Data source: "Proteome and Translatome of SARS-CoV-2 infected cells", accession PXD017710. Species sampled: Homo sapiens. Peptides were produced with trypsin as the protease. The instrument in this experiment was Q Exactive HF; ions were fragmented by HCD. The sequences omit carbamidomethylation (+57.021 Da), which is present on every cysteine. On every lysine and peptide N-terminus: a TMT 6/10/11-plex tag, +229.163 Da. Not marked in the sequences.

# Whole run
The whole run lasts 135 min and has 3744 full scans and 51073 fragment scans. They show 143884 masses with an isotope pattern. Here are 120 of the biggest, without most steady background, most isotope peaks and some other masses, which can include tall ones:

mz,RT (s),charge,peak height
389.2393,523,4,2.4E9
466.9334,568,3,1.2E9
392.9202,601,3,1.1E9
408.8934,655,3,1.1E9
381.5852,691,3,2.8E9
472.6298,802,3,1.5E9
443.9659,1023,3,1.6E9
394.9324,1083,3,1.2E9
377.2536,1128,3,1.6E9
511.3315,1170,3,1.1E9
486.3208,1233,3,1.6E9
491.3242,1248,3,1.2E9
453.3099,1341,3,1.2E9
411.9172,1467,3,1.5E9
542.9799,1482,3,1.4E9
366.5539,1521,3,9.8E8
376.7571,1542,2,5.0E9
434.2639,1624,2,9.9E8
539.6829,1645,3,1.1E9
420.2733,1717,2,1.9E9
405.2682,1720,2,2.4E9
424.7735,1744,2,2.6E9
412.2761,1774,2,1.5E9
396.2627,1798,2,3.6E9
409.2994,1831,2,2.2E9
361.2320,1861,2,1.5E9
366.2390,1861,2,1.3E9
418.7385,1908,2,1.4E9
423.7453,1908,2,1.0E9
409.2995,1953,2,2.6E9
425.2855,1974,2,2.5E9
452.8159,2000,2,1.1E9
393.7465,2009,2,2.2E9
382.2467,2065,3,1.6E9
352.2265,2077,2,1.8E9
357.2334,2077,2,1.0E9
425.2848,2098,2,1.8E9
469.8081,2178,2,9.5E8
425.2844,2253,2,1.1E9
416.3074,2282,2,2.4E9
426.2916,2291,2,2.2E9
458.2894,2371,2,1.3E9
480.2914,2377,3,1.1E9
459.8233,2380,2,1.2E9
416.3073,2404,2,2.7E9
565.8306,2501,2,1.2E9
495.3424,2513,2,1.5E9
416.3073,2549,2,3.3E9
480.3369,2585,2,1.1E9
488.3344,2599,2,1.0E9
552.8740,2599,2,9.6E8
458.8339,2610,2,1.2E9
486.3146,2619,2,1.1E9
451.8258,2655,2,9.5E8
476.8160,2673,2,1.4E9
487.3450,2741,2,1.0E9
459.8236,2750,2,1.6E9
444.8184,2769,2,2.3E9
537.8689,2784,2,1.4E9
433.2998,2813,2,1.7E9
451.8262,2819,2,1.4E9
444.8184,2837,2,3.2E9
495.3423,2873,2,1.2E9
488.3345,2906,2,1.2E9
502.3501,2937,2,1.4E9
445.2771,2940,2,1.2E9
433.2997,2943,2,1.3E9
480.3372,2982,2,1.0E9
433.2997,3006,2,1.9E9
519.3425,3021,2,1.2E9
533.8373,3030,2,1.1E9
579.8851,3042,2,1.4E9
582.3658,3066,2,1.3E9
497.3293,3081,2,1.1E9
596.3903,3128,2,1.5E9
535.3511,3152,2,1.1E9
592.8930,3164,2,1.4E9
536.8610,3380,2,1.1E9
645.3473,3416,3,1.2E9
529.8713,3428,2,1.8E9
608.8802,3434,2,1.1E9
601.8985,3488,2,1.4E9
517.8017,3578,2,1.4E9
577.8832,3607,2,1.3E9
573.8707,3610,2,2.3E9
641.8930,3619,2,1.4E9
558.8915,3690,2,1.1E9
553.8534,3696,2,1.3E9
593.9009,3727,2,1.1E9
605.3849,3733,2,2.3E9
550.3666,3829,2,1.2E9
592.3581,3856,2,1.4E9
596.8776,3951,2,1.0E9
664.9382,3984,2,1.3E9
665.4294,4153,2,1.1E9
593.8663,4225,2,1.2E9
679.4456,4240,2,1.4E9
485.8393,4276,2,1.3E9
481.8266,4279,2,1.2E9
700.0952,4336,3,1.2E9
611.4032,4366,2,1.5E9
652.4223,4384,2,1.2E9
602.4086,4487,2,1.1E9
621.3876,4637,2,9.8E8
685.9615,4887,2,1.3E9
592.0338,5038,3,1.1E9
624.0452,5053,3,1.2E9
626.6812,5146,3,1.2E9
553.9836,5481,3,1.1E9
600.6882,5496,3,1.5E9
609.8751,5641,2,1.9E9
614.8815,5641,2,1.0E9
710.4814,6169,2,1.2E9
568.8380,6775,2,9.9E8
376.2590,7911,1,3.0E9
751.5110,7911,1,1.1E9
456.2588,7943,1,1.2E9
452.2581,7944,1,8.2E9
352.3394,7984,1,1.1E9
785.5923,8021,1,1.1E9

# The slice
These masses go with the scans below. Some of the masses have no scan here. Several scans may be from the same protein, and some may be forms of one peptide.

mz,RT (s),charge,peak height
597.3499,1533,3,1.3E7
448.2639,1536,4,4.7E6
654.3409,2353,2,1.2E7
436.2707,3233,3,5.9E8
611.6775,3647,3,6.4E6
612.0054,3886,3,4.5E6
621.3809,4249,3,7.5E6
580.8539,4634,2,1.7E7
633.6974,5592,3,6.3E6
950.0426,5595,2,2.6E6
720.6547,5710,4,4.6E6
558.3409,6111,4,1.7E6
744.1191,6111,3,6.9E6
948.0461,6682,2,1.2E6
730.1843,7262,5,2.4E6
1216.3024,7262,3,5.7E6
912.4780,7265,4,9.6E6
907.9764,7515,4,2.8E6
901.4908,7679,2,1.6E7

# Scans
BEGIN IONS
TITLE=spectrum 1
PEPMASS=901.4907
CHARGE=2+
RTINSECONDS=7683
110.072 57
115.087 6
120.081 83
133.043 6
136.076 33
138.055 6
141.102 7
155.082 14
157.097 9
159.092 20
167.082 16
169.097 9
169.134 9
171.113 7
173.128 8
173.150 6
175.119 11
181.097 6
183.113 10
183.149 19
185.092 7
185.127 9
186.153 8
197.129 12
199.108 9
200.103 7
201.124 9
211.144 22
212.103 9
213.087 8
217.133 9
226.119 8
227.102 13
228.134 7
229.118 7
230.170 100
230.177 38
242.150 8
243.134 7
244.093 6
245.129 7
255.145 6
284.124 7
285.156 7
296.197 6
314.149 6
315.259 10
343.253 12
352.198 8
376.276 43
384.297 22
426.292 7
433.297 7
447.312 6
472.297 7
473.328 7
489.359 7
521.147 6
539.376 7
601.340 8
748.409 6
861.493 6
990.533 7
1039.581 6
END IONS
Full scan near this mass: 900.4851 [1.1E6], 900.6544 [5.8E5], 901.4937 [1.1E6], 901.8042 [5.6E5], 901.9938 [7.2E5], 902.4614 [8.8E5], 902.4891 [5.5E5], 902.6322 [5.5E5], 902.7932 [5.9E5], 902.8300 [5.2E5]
Best candidate: IEEFLEAVLCPPR, 75%; alternatively something else, 25%
Source protein: Chloride intracellular channel protein 1 (CLIC1, O00299), if the peptide is right
Peak identities:
175.119 y1
343.253 b1
472.297 b2
601.340 b3
748.409 b4
861.493 b5
990.533 b6
255.145 y2-NH3
352.198 y3-NH3
315.259 a1
120.081 imm. F
133.043 imm. C(cam)
230.170 intact tag

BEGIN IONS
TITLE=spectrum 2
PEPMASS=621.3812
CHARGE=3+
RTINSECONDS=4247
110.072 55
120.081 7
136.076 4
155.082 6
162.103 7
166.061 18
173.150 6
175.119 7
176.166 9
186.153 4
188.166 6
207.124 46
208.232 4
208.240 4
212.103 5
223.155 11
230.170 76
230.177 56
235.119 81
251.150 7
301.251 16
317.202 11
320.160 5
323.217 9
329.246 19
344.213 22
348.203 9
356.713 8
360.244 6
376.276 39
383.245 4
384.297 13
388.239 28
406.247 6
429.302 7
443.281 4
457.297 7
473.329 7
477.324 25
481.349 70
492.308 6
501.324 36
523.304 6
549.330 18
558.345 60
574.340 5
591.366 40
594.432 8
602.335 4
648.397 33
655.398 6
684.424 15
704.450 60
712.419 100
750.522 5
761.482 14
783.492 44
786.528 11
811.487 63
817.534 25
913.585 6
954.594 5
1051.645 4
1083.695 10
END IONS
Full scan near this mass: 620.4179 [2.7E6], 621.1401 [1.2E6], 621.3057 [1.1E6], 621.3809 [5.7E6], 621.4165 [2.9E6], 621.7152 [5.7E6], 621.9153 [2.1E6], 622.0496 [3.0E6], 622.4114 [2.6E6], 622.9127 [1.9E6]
Best candidate: SALGPGVPHIINTK, 99%
Source protein: DNA-directed RNA polymerase I subunit RPA49 (POLR1E, Q9GZS1)
Peak identities:
376.276 y1
477.324 y2
591.366 y3
704.450 y4
817.534 y5
954.594 y6
1051.645 y7
317.202 b1
388.239 b2
501.324 b3
558.345 b4
655.398 b5
712.419 b6
811.487 b7
523.304 b9(2+)
574.340 y3-NH3
344.213 y4-NH3(2+)
360.244 a2
473.329 a3
684.424 a6
783.492 a7
155.082 internal GP
207.124 internal PH-CO
212.103 internal GPG
223.155 internal HI-CO
235.119 internal PH
251.150 internal HI
348.203 internal PHI
110.072 imm. H
230.170 intact tag

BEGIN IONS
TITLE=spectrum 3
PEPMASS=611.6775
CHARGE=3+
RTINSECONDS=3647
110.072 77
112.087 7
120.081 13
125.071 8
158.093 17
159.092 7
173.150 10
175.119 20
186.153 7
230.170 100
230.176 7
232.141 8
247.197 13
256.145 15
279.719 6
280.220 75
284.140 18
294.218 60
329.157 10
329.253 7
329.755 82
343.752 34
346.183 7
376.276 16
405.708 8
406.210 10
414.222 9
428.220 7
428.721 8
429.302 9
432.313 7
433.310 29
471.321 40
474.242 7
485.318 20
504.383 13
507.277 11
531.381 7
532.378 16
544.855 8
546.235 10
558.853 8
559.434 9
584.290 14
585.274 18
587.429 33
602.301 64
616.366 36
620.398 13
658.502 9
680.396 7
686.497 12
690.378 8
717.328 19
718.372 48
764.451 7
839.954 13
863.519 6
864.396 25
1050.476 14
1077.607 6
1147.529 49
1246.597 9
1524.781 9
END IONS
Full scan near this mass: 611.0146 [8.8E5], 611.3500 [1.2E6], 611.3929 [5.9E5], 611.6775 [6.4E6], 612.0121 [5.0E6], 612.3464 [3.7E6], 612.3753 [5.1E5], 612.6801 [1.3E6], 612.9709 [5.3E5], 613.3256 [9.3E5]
Best candidate: KVPWFDQQNGR, 99%
Source protein: Histone H1.10 (H1-10, Q92522)
Peak identities:
175.119 y1
232.141 y2
346.183 y3
474.242 y4
602.301 y5
717.328 y6
864.396 y7
1050.476 y8
1147.529 y9
1246.597 y10
587.429 b1
294.218 b1(2+)
686.497 b2
343.752 b2(2+)
485.318 b4(2+)
558.853 b5(2+)
616.366 b6(2+)
680.396 b7(2+)
158.093 y1-NH3
329.157 y3-NH3
585.274 y5-NH3
559.434 a1
658.502 a2
256.145 internal PW-CO
284.140 internal PW
546.235 internal PWFD
112.087 imm. R-NH3
120.081 imm. F
159.092 imm. W
230.170 intact tag

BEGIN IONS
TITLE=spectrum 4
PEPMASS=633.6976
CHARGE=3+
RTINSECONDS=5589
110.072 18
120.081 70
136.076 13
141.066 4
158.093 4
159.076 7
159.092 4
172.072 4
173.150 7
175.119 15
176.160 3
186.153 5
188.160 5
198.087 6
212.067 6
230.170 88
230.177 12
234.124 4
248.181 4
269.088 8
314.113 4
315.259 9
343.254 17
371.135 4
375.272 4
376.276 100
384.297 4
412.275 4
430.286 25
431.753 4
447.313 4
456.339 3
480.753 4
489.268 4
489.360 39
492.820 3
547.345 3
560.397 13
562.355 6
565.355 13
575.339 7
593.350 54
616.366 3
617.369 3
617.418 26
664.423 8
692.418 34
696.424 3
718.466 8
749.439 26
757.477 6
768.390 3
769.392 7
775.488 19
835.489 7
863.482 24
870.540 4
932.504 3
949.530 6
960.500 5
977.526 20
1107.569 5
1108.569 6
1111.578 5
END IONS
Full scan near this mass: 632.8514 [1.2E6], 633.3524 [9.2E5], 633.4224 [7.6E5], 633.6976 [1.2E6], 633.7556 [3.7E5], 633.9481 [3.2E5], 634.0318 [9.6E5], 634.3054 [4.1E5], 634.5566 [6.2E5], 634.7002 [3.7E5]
Best candidate: LSYVGNNFGTGALK, 99%
Source protein: DNA-directed RNA polymerase I subunit RPA49 (POLR1E, Q9GZS1)
Peak identities:
376.276 y1
489.360 y2
560.397 y3
617.418 y4
718.466 y5
775.488 y6
343.254 b1
430.286 b2
593.350 b3
692.418 b4
749.439 b5
863.482 b6
977.526 b7
757.477 y6-H2O
412.275 b2-H2O
575.339 b3-H2O
960.500 b7-NH3
1107.569 b8-NH3
315.259 a1
565.355 a3
664.423 a4
835.489 a6
949.530 a7
141.066 internal GT-H2O
159.076 internal GT
172.072 internal GN
120.081 imm. F
136.076 imm. Y
230.170 intact tag
1108.569 b8-NH3+i

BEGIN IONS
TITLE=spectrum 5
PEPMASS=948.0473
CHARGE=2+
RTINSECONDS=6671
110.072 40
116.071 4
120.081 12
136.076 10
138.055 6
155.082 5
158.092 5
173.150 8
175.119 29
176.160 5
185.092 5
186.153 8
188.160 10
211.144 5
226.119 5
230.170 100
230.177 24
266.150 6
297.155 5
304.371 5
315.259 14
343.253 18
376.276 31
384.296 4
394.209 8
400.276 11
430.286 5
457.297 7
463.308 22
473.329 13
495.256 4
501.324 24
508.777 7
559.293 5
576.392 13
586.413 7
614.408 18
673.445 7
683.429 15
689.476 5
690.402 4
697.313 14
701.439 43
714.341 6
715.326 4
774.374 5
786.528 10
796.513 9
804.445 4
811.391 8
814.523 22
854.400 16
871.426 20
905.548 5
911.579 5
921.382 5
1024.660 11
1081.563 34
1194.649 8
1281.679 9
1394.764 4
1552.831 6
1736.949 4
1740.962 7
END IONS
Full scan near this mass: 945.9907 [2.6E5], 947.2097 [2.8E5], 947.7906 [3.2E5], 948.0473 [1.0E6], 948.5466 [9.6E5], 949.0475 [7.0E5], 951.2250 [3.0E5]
Best candidate: LGTLSLPLPPAQTSDR, 99%
Source protein: DNA-directed RNA polymerase I subunit RPA49 (POLR1E, Q9GZS1)
Peak identities:
175.119 y1
774.374 y7
871.426 y8
1081.563 y10
1194.649 y11
1281.679 y12
1394.764 y13
1552.831 y15
343.253 b1
400.276 b2
501.324 b3
614.408 b4
701.439 b5
814.523 b6
911.579 b7
1024.660 b8
158.092 y1-NH3
854.400 y8-NH3
683.429 b5-H2O
796.513 b6-H2O
315.259 a1
473.329 a3
586.413 a4
673.445 a5
786.528 a6
211.144 internal LP
266.150 internal PPA
297.155 internal PAQ
394.209 internal PPAQ
495.256 internal PPAQT
230.170 intact tag

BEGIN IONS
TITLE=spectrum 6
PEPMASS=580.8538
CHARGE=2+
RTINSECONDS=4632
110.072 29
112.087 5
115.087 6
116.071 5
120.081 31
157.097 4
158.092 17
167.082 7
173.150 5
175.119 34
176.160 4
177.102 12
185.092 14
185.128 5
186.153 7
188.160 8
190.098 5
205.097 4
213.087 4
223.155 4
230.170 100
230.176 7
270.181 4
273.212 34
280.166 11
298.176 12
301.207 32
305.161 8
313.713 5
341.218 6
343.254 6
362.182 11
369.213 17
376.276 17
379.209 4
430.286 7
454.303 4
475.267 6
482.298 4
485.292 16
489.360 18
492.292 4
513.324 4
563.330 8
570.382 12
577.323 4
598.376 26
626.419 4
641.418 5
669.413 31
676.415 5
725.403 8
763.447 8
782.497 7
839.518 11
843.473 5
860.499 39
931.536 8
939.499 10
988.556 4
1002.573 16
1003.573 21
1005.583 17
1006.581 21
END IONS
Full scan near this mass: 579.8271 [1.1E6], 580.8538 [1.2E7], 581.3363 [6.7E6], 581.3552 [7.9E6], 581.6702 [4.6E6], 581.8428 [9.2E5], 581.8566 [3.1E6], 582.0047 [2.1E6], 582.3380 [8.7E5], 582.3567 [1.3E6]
Best candidate: APSIALGFR, 99%
Source protein: Major facilitator superfamily domain-containing protein 10 (MFSD10, Q14728)
Peak identities:
175.119 y1
379.209 y3
492.292 y4
563.330 y5
676.415 y6
763.447 y7
860.499 y8
301.207 b1
485.292 b3
598.376 b4
669.413 b5
782.497 b6
839.518 b7
158.092 y1-NH3
305.161 y2-NH3
362.182 y3-NH3
475.267 y4-NH3
843.473 y8-NH3
273.212 a1
570.382 a4
641.418 a5
157.097 internal PS-CO
167.082 internal PS-H2O
177.102 internal GF-CO
185.092 internal PS
185.128 internal IA
205.097 internal GF
280.166 internal PSI-H2O
298.176 internal PSI
369.213 internal PSIA
482.298 internal PSIAL
112.087 imm. R-NH3
120.081 imm. F
230.170 intact tag

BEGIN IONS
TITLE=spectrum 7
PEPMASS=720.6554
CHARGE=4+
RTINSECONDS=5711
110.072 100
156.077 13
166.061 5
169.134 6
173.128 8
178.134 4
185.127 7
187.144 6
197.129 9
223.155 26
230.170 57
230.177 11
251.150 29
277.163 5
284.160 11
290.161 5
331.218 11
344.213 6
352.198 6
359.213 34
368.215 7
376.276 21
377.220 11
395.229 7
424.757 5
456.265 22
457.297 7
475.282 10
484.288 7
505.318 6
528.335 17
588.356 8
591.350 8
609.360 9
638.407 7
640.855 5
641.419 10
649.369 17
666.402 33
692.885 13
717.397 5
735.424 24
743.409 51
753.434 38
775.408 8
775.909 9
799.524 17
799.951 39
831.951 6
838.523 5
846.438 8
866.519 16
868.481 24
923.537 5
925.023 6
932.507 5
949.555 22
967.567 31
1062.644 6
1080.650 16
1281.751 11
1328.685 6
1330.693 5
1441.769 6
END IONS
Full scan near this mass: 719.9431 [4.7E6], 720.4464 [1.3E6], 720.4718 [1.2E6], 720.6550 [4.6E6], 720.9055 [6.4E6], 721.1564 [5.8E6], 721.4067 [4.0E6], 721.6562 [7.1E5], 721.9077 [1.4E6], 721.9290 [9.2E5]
Best candidate: EPPLSLTIHLTSPVVREEM[Oxidation]EK, 99%
Source protein: Interleukin enhancer-binding factor 3 (ILF3, Q12906)
Peak identities:
376.276 y1
505.318 y2
775.408 y11(2+)
831.951 y12(2+)
359.213 b1
456.265 b2
666.402 b4
753.434 b5
866.519 b6
967.567 b7
1080.650 b8
609.360 b9(2+)
588.356 y3-CH4SO
717.397 y4-CH4SO
846.438 y5-CH4SO
743.409 y11-CH4SO(2+)
799.951 y12-CH4SO(2+)
735.424 b5-H2O
949.555 b7-H2O
1062.644 b8-H2O
331.218 a1
638.407 a4
838.523 a6
169.134 internal PV-CO
197.129 internal PV
223.155 internal IH-CO
251.150 internal IH
284.160 internal SPV
352.198 internal TIH
395.229 internal PPLS
484.288 internal VVRE
110.072 imm. H
230.170 intact tag
775.909 y11(2+)+i

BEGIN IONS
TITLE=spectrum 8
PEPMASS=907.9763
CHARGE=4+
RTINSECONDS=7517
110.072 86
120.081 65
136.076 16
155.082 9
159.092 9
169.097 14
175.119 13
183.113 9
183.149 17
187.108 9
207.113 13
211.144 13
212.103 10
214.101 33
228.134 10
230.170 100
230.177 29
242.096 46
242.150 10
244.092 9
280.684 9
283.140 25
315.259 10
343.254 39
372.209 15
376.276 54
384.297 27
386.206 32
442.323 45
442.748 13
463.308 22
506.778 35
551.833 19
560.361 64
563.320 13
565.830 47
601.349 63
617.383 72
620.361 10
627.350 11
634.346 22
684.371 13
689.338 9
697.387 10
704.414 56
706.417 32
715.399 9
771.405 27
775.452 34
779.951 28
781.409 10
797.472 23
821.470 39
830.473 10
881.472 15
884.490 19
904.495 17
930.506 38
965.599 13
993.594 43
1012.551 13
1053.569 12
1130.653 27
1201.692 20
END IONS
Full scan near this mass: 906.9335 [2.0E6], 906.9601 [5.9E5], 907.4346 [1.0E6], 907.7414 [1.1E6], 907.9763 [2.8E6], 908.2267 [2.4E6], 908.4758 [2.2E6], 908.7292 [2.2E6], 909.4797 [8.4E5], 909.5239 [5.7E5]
Best candidate: LVS[Dehydrated]QTGPVHAPIFTMSVEVDGNSFEASGPSK, 65%; alternatively LVSQT[Dehydrated]GPVHAPIFTMSVEVDGNSFEASGPSK, 20%; alternatively something else, 15%
The doubt is over which residue is modified.
Source protein: Interleukin enhancer-binding factor 3 (ILF3, Q12906)
Peak identities (best match):
376.276 y1
463.308 y2
560.361 y3
280.684 y3(2+)
617.383 y4
704.414 y5
775.452 y6
904.495 y7
343.254 b1
442.323 b2
797.472 b6
993.594 b8
1130.653 b9
565.830 b9(2+)
1201.692 b10
601.349 b10(2+)
706.417 b12(2+)
779.951 b13(2+)
830.473 b14(2+)
1053.569 b18(2+)
821.470 b14-H2O(2+)
930.506 b16-H2O(2+)
315.259 a1
965.599 a8
155.082 internal GP
169.097 internal VS[Dehydrated]
183.149 internal PI-CO
187.108 internal SV
211.144 internal PI
110.072 imm. H
120.081 imm. F
230.170 intact tag

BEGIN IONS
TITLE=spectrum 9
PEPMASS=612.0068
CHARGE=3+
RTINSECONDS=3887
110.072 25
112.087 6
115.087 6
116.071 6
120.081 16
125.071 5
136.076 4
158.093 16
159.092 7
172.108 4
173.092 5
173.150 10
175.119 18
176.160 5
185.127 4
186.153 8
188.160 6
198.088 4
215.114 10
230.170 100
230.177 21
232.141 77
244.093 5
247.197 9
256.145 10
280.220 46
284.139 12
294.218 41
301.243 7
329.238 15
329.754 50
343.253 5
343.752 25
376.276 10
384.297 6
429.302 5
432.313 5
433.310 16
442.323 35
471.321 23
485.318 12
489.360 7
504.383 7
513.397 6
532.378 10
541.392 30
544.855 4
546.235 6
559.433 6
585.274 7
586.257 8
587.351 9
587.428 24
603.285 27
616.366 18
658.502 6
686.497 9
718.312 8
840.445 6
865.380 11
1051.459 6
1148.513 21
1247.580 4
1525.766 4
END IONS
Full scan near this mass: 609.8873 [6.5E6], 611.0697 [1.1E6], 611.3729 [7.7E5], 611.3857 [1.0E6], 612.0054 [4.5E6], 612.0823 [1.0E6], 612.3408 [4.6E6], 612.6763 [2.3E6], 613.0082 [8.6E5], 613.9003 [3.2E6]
Compared with scan 3, this peptide measures about 0.99 Da heavier. Shared peaks include scan 3's b1, b1(2+), b2, b2(2+), b4(2+), b6(2+), y1 and y2. Shifted by that mass: that scan's y5 to 603.285, y6 to 718.312, y7 to 865.380, y8 to 1051.459, y9 to 1148.513.
Best candidate: KVPWFDQQN[Deamidated]GR, 98%
Source protein: Histone H1.10 (H1-10, Q92522)
Peak identities:
175.119 y1
232.141 y2
603.285 y5
718.312 y6
865.380 y7
1051.459 y8
1148.513 y9
1247.580 y10
587.428 b1
294.218 b1(2+)
686.497 b2
343.752 b2(2+)
485.318 b4(2+)
616.366 b6(2+)
158.093 y1-NH3
215.114 y2-NH3
586.257 y5-NH3
559.433 a1
658.502 a2
546.235 internal PWFD
112.087 imm. R-NH3
120.081 imm. F
159.092 imm. W
230.170 intact tag

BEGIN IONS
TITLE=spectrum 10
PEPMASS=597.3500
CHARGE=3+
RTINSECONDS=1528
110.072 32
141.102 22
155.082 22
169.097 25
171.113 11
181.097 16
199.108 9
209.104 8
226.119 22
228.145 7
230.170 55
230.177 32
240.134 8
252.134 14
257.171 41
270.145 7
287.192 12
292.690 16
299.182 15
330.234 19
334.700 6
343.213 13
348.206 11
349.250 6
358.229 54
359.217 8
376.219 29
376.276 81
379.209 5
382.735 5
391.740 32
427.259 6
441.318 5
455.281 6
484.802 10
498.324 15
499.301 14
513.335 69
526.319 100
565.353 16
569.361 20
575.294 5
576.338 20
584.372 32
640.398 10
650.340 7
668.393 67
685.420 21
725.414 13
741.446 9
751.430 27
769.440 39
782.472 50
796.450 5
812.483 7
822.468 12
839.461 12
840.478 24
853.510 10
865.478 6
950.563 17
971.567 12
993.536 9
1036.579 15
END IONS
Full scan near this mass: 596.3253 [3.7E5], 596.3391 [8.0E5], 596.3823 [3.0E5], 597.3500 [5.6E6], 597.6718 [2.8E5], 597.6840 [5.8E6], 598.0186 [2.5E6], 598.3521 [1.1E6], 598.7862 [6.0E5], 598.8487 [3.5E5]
Best candidate: GAPAAATAPAPTAHK, 99%
Source protein: Histone H1.10 (H1-10, Q92522)
Peak identities:
376.276 y1
513.335 y2
257.171 y2(2+)
584.372 y3
292.690 y3(2+)
685.420 y4
343.213 y4(2+)
782.472 y5
391.740 y5(2+)
853.510 y6
427.259 y6(2+)
950.563 y7
287.192 b1
358.229 b2
455.281 b3
526.319 b4
668.393 b6
769.440 b7
840.478 b8
334.700 y4-NH3(2+)
382.735 y5-H2O(2+)
751.430 b7-H2O
822.468 b8-H2O
330.234 a2
498.324 a4
640.398 a6
741.446 a7
812.483 a8
141.102 internal AP-CO
169.097 internal AP
171.113 internal PT-CO
181.097 internal PT-H2O
199.108 internal PT
209.104 internal AH
240.134 internal APA
252.134 internal TAP-H2O
270.145 internal TAP
575.294 internal PAPTAH
110.072 imm. H
230.170 intact tag

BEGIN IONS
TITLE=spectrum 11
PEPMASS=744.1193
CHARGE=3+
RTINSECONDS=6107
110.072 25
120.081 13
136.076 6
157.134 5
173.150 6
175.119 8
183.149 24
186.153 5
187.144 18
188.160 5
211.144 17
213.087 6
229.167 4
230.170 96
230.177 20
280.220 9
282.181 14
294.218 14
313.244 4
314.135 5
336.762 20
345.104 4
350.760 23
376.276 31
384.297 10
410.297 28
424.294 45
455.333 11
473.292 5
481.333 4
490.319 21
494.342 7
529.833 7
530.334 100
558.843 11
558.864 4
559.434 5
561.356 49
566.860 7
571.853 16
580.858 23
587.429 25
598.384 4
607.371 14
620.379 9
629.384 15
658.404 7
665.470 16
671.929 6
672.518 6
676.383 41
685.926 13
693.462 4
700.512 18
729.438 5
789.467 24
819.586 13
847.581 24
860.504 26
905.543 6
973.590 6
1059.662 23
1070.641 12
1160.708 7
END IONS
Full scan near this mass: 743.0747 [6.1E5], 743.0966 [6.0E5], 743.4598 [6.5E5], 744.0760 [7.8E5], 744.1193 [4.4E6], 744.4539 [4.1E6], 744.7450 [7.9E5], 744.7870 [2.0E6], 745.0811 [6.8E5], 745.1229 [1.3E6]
Best candidate: KLFPDTPLALDANK, 99%
Source protein: Interleukin enhancer-binding factor 3 (ILF3, Q12906)
Peak identities:
376.276 y1
490.319 y2
561.356 y3
676.383 y4
789.467 y5
860.504 y6
973.590 y7
1070.641 y8
587.429 b1
294.218 b1(2+)
700.512 b2
350.760 b2(2+)
847.581 b3
424.294 b3(2+)
1059.662 b5
530.334 b5(2+)
1160.708 b6
580.858 b6(2+)
629.384 b7(2+)
685.926 b8(2+)
473.292 y2-NH3
571.853 b6-H2O(2+)
620.379 b7-H2O(2+)
559.434 a1
672.518 a2
819.586 a3
183.149 internal PL-CO
211.144 internal PL
213.087 internal PD
282.181 internal PLA
314.135 internal PDT
120.081 imm. F
230.170 intact tag

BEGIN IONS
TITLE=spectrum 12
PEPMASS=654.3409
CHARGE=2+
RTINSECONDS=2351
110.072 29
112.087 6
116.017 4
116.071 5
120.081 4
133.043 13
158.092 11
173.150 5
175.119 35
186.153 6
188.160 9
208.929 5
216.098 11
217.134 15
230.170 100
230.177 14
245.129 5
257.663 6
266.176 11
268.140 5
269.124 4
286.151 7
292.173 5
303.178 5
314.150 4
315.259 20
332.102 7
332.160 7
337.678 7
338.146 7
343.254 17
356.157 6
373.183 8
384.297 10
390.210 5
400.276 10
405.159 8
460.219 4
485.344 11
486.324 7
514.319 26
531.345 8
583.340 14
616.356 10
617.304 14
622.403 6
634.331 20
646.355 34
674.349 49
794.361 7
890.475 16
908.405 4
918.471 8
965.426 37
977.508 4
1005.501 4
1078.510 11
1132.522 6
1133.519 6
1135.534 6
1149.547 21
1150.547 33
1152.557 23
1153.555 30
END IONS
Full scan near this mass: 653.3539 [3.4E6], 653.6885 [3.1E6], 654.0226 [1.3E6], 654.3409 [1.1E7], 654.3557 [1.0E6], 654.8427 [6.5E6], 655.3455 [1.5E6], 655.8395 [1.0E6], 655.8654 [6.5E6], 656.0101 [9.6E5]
Best candidate: IGNCPFSQR, 99%
Source protein: Chloride intracellular channel protein 1 (CLIC1, O00299) (or a close relative)
Peak identities:
175.119 y1
303.178 y2
390.210 y3
634.331 y5
794.361 y6
908.405 y7
965.426 y8
343.254 b1
400.276 b2
514.319 b3
674.349 b4
918.471 b6
1005.501 b7
158.092 y1-NH3
286.151 y2-NH3
373.183 y3-NH3
617.304 y5-NH3
315.259 a1
486.324 a3
646.355 a4
890.475 a6
977.508 a7
314.150 internal PFS-H2O
332.102 internal GNC
332.160 internal PFS
405.159 internal CPF
460.219 internal PFSQ
112.087 imm. R-NH3
120.081 imm. F
133.043 imm. C(cam)
230.170 intact tag

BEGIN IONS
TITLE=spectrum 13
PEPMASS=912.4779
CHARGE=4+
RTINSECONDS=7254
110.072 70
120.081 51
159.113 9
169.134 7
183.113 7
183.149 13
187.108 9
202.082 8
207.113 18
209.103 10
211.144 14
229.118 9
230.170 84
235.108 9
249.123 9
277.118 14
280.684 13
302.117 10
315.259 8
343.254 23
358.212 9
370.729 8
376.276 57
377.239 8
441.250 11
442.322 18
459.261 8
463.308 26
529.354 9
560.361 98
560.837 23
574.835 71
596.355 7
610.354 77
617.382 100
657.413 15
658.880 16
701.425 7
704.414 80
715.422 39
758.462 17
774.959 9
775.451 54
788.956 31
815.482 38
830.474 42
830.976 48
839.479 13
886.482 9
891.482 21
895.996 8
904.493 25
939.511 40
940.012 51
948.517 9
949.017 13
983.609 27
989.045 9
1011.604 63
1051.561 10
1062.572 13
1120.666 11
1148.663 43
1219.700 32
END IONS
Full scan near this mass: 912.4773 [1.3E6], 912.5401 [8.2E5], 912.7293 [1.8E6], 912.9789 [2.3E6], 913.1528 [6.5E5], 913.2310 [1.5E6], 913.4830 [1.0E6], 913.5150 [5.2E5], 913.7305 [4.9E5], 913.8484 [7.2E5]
Best candidate: LVSQTGPVHAPIFTMSVEVDGNSFEASGPSK, 99%
Source protein: Interleukin enhancer-binding factor 3 (ILF3, Q12906)
Peak identities:
376.276 y1
463.308 y2
560.361 y3
280.684 y3(2+)
617.382 y4
704.414 y5
775.451 y6
904.493 y7
1051.561 y8
343.254 b1
442.322 b2
529.354 b3
657.413 b4
758.462 b5
815.482 b6
1011.604 b8
1148.663 b9
574.835 b9(2+)
1219.700 b10
610.354 b10(2+)
658.880 b11(2+)
715.422 b12(2+)
788.956 b13(2+)
839.479 b14(2+)
948.517 b16(2+)
1062.572 b18(2+)
886.482 y7-H2O
830.474 b14-H2O(2+)
895.996 b15-H2O(2+)
939.511 b16-H2O(2+)
989.045 b17-H2O(2+)
315.259 a1
983.609 a8
1120.666 a9
159.113 internal VS-CO
183.149 internal PI-CO
187.108 internal VS
202.082 internal NS
207.113 internal SF-CO
209.103 internal HA
211.144 internal PI
229.118 internal VE
235.108 internal SF
249.123 internal FT
277.118 internal FE
358.212 internal PIF
459.261 internal PIFT
110.072 imm. H
120.081 imm. F
230.170 intact tag
830.976 b14-H2O(2+)+i
940.012 b16-H2O(2+)+i
949.017 b16(2+)+i

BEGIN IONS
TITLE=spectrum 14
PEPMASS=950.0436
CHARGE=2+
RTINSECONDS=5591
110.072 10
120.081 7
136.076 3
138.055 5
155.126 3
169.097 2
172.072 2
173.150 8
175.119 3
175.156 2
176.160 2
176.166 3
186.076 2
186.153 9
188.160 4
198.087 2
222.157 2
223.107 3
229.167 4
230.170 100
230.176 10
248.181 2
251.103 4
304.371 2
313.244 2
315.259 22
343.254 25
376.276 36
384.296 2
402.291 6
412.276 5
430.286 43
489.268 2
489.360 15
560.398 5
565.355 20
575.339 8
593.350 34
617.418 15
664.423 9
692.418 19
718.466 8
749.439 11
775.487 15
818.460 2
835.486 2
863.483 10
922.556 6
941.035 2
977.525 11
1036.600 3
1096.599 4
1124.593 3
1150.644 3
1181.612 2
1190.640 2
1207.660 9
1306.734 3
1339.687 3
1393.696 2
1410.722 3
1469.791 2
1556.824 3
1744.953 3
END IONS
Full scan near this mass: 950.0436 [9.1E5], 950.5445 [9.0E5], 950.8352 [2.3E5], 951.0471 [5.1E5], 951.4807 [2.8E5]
Same neutral mass as scan 4, in a different charge state and at about the same time. Shared peaks include that scan's b6, b7, y1, y2, y3, y4, y5 and y6.
Best candidate: LSYVGNNFGTGALK, 99%
Source protein: DNA-directed RNA polymerase I subunit RPA49 (POLR1E, Q9GZS1)
Peak identities:
376.276 y1
489.360 y2
560.398 y3
617.418 y4
718.466 y5
775.487 y6
922.556 y7
1036.600 y8
1150.644 y9
1207.660 y10
1306.734 y11
1469.791 y12
1556.824 y13
343.254 b1
430.286 b2
593.350 b3
692.418 b4
749.439 b5
863.483 b6
977.525 b7
1124.593 b8
1181.612 b9
1339.687 b11
1410.722 b12
1190.640 y10-NH3
412.276 b2-H2O
575.339 b3-H2O
1393.696 b12-NH3
315.259 a1
402.291 a2
565.355 a3
664.423 a4
835.486 a6
1096.599 a8
941.035 prec-H2O(2+)
172.072 internal GN
223.107 internal SY-CO
251.103 internal SY
120.081 imm. F
136.076 imm. Y
230.170 intact tag

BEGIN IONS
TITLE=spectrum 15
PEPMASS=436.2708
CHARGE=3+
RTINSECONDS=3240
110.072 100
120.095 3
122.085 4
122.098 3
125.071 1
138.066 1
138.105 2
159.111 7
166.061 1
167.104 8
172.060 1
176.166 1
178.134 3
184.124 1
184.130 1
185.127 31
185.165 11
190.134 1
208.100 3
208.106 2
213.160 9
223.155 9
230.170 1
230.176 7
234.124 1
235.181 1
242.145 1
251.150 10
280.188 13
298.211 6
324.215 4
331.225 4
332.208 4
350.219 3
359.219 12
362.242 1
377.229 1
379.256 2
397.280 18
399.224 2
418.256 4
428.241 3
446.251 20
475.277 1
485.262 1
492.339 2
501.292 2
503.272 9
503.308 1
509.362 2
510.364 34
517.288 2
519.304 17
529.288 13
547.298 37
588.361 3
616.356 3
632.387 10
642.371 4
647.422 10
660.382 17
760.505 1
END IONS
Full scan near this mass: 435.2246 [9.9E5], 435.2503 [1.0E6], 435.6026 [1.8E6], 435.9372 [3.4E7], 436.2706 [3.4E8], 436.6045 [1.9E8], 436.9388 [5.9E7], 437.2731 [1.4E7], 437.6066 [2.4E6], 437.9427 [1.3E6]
Best candidate: unassigned

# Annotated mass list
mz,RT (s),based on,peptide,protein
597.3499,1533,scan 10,GAPAAATAPAPTAHK,H1-10
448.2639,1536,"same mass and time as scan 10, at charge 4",GAPAAATAPAPTAHK,H1-10
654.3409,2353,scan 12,IGNCPFSQR,CLIC1 (or a close relative)
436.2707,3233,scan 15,unlabelled,-
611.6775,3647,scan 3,KVPWFDQQNGR,H1-10
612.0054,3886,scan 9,KVPWFDQQN[Deamidated]GR,H1-10
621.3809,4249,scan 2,SALGPGVPHIINTK,POLR1E
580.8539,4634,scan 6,APSIALGFR,MFSD10
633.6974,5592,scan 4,LSYVGNNFGTGALK,POLR1E
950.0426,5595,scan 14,LSYVGNNFGTGALK,POLR1E
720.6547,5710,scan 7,EPPLSLTIHLTSPVVREEM[Oxidation]EK,ILF3
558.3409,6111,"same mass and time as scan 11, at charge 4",KLFPDTPLALDANK,ILF3
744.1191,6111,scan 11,KLFPDTPLALDANK,ILF3
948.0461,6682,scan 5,LGTLSLPLPPAQTSDR,POLR1E
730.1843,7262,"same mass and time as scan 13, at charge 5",LVSQTGPVHAPIFTMSVEVDGNSFEASGPSK,ILF3
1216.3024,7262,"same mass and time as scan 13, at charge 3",LVSQTGPVHAPIFTMSVEVDGNSFEASGPSK,ILF3
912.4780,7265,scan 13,LVSQTGPVHAPIFTMSVEVDGNSFEASGPSK,ILF3
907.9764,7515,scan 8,LVS[Dehydrated]QTGPVHAPIFTMSVEVDGNSFEASGPSK (site uncertain),ILF3
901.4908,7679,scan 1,IEEFLEAVLCPPR (uncertain),"CLIC1, if the peptide is right"

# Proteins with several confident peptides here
- Scans 2, 4, 5 and 14: 3 peptides of DNA-directed RNA polymerase I subunit RPA49 (POLR1E, Q9GZS1). These scans cover residues 67-80, 296-309 and 396-411 of its 419 residues.
- Scans 3, 9 and 10: 2 peptides of Histone H1.10 (H1-10, Q92522). These scans cover residues 76-86 and 129-143 of its 213 residues.
- Scans 7, 8, 11 and 13: 3 peptides of Interleukin enhancer-binding factor 3 (ILF3, Q12906). These scans cover residues 162-182, 420-450 and 587-600 of its 894 residues.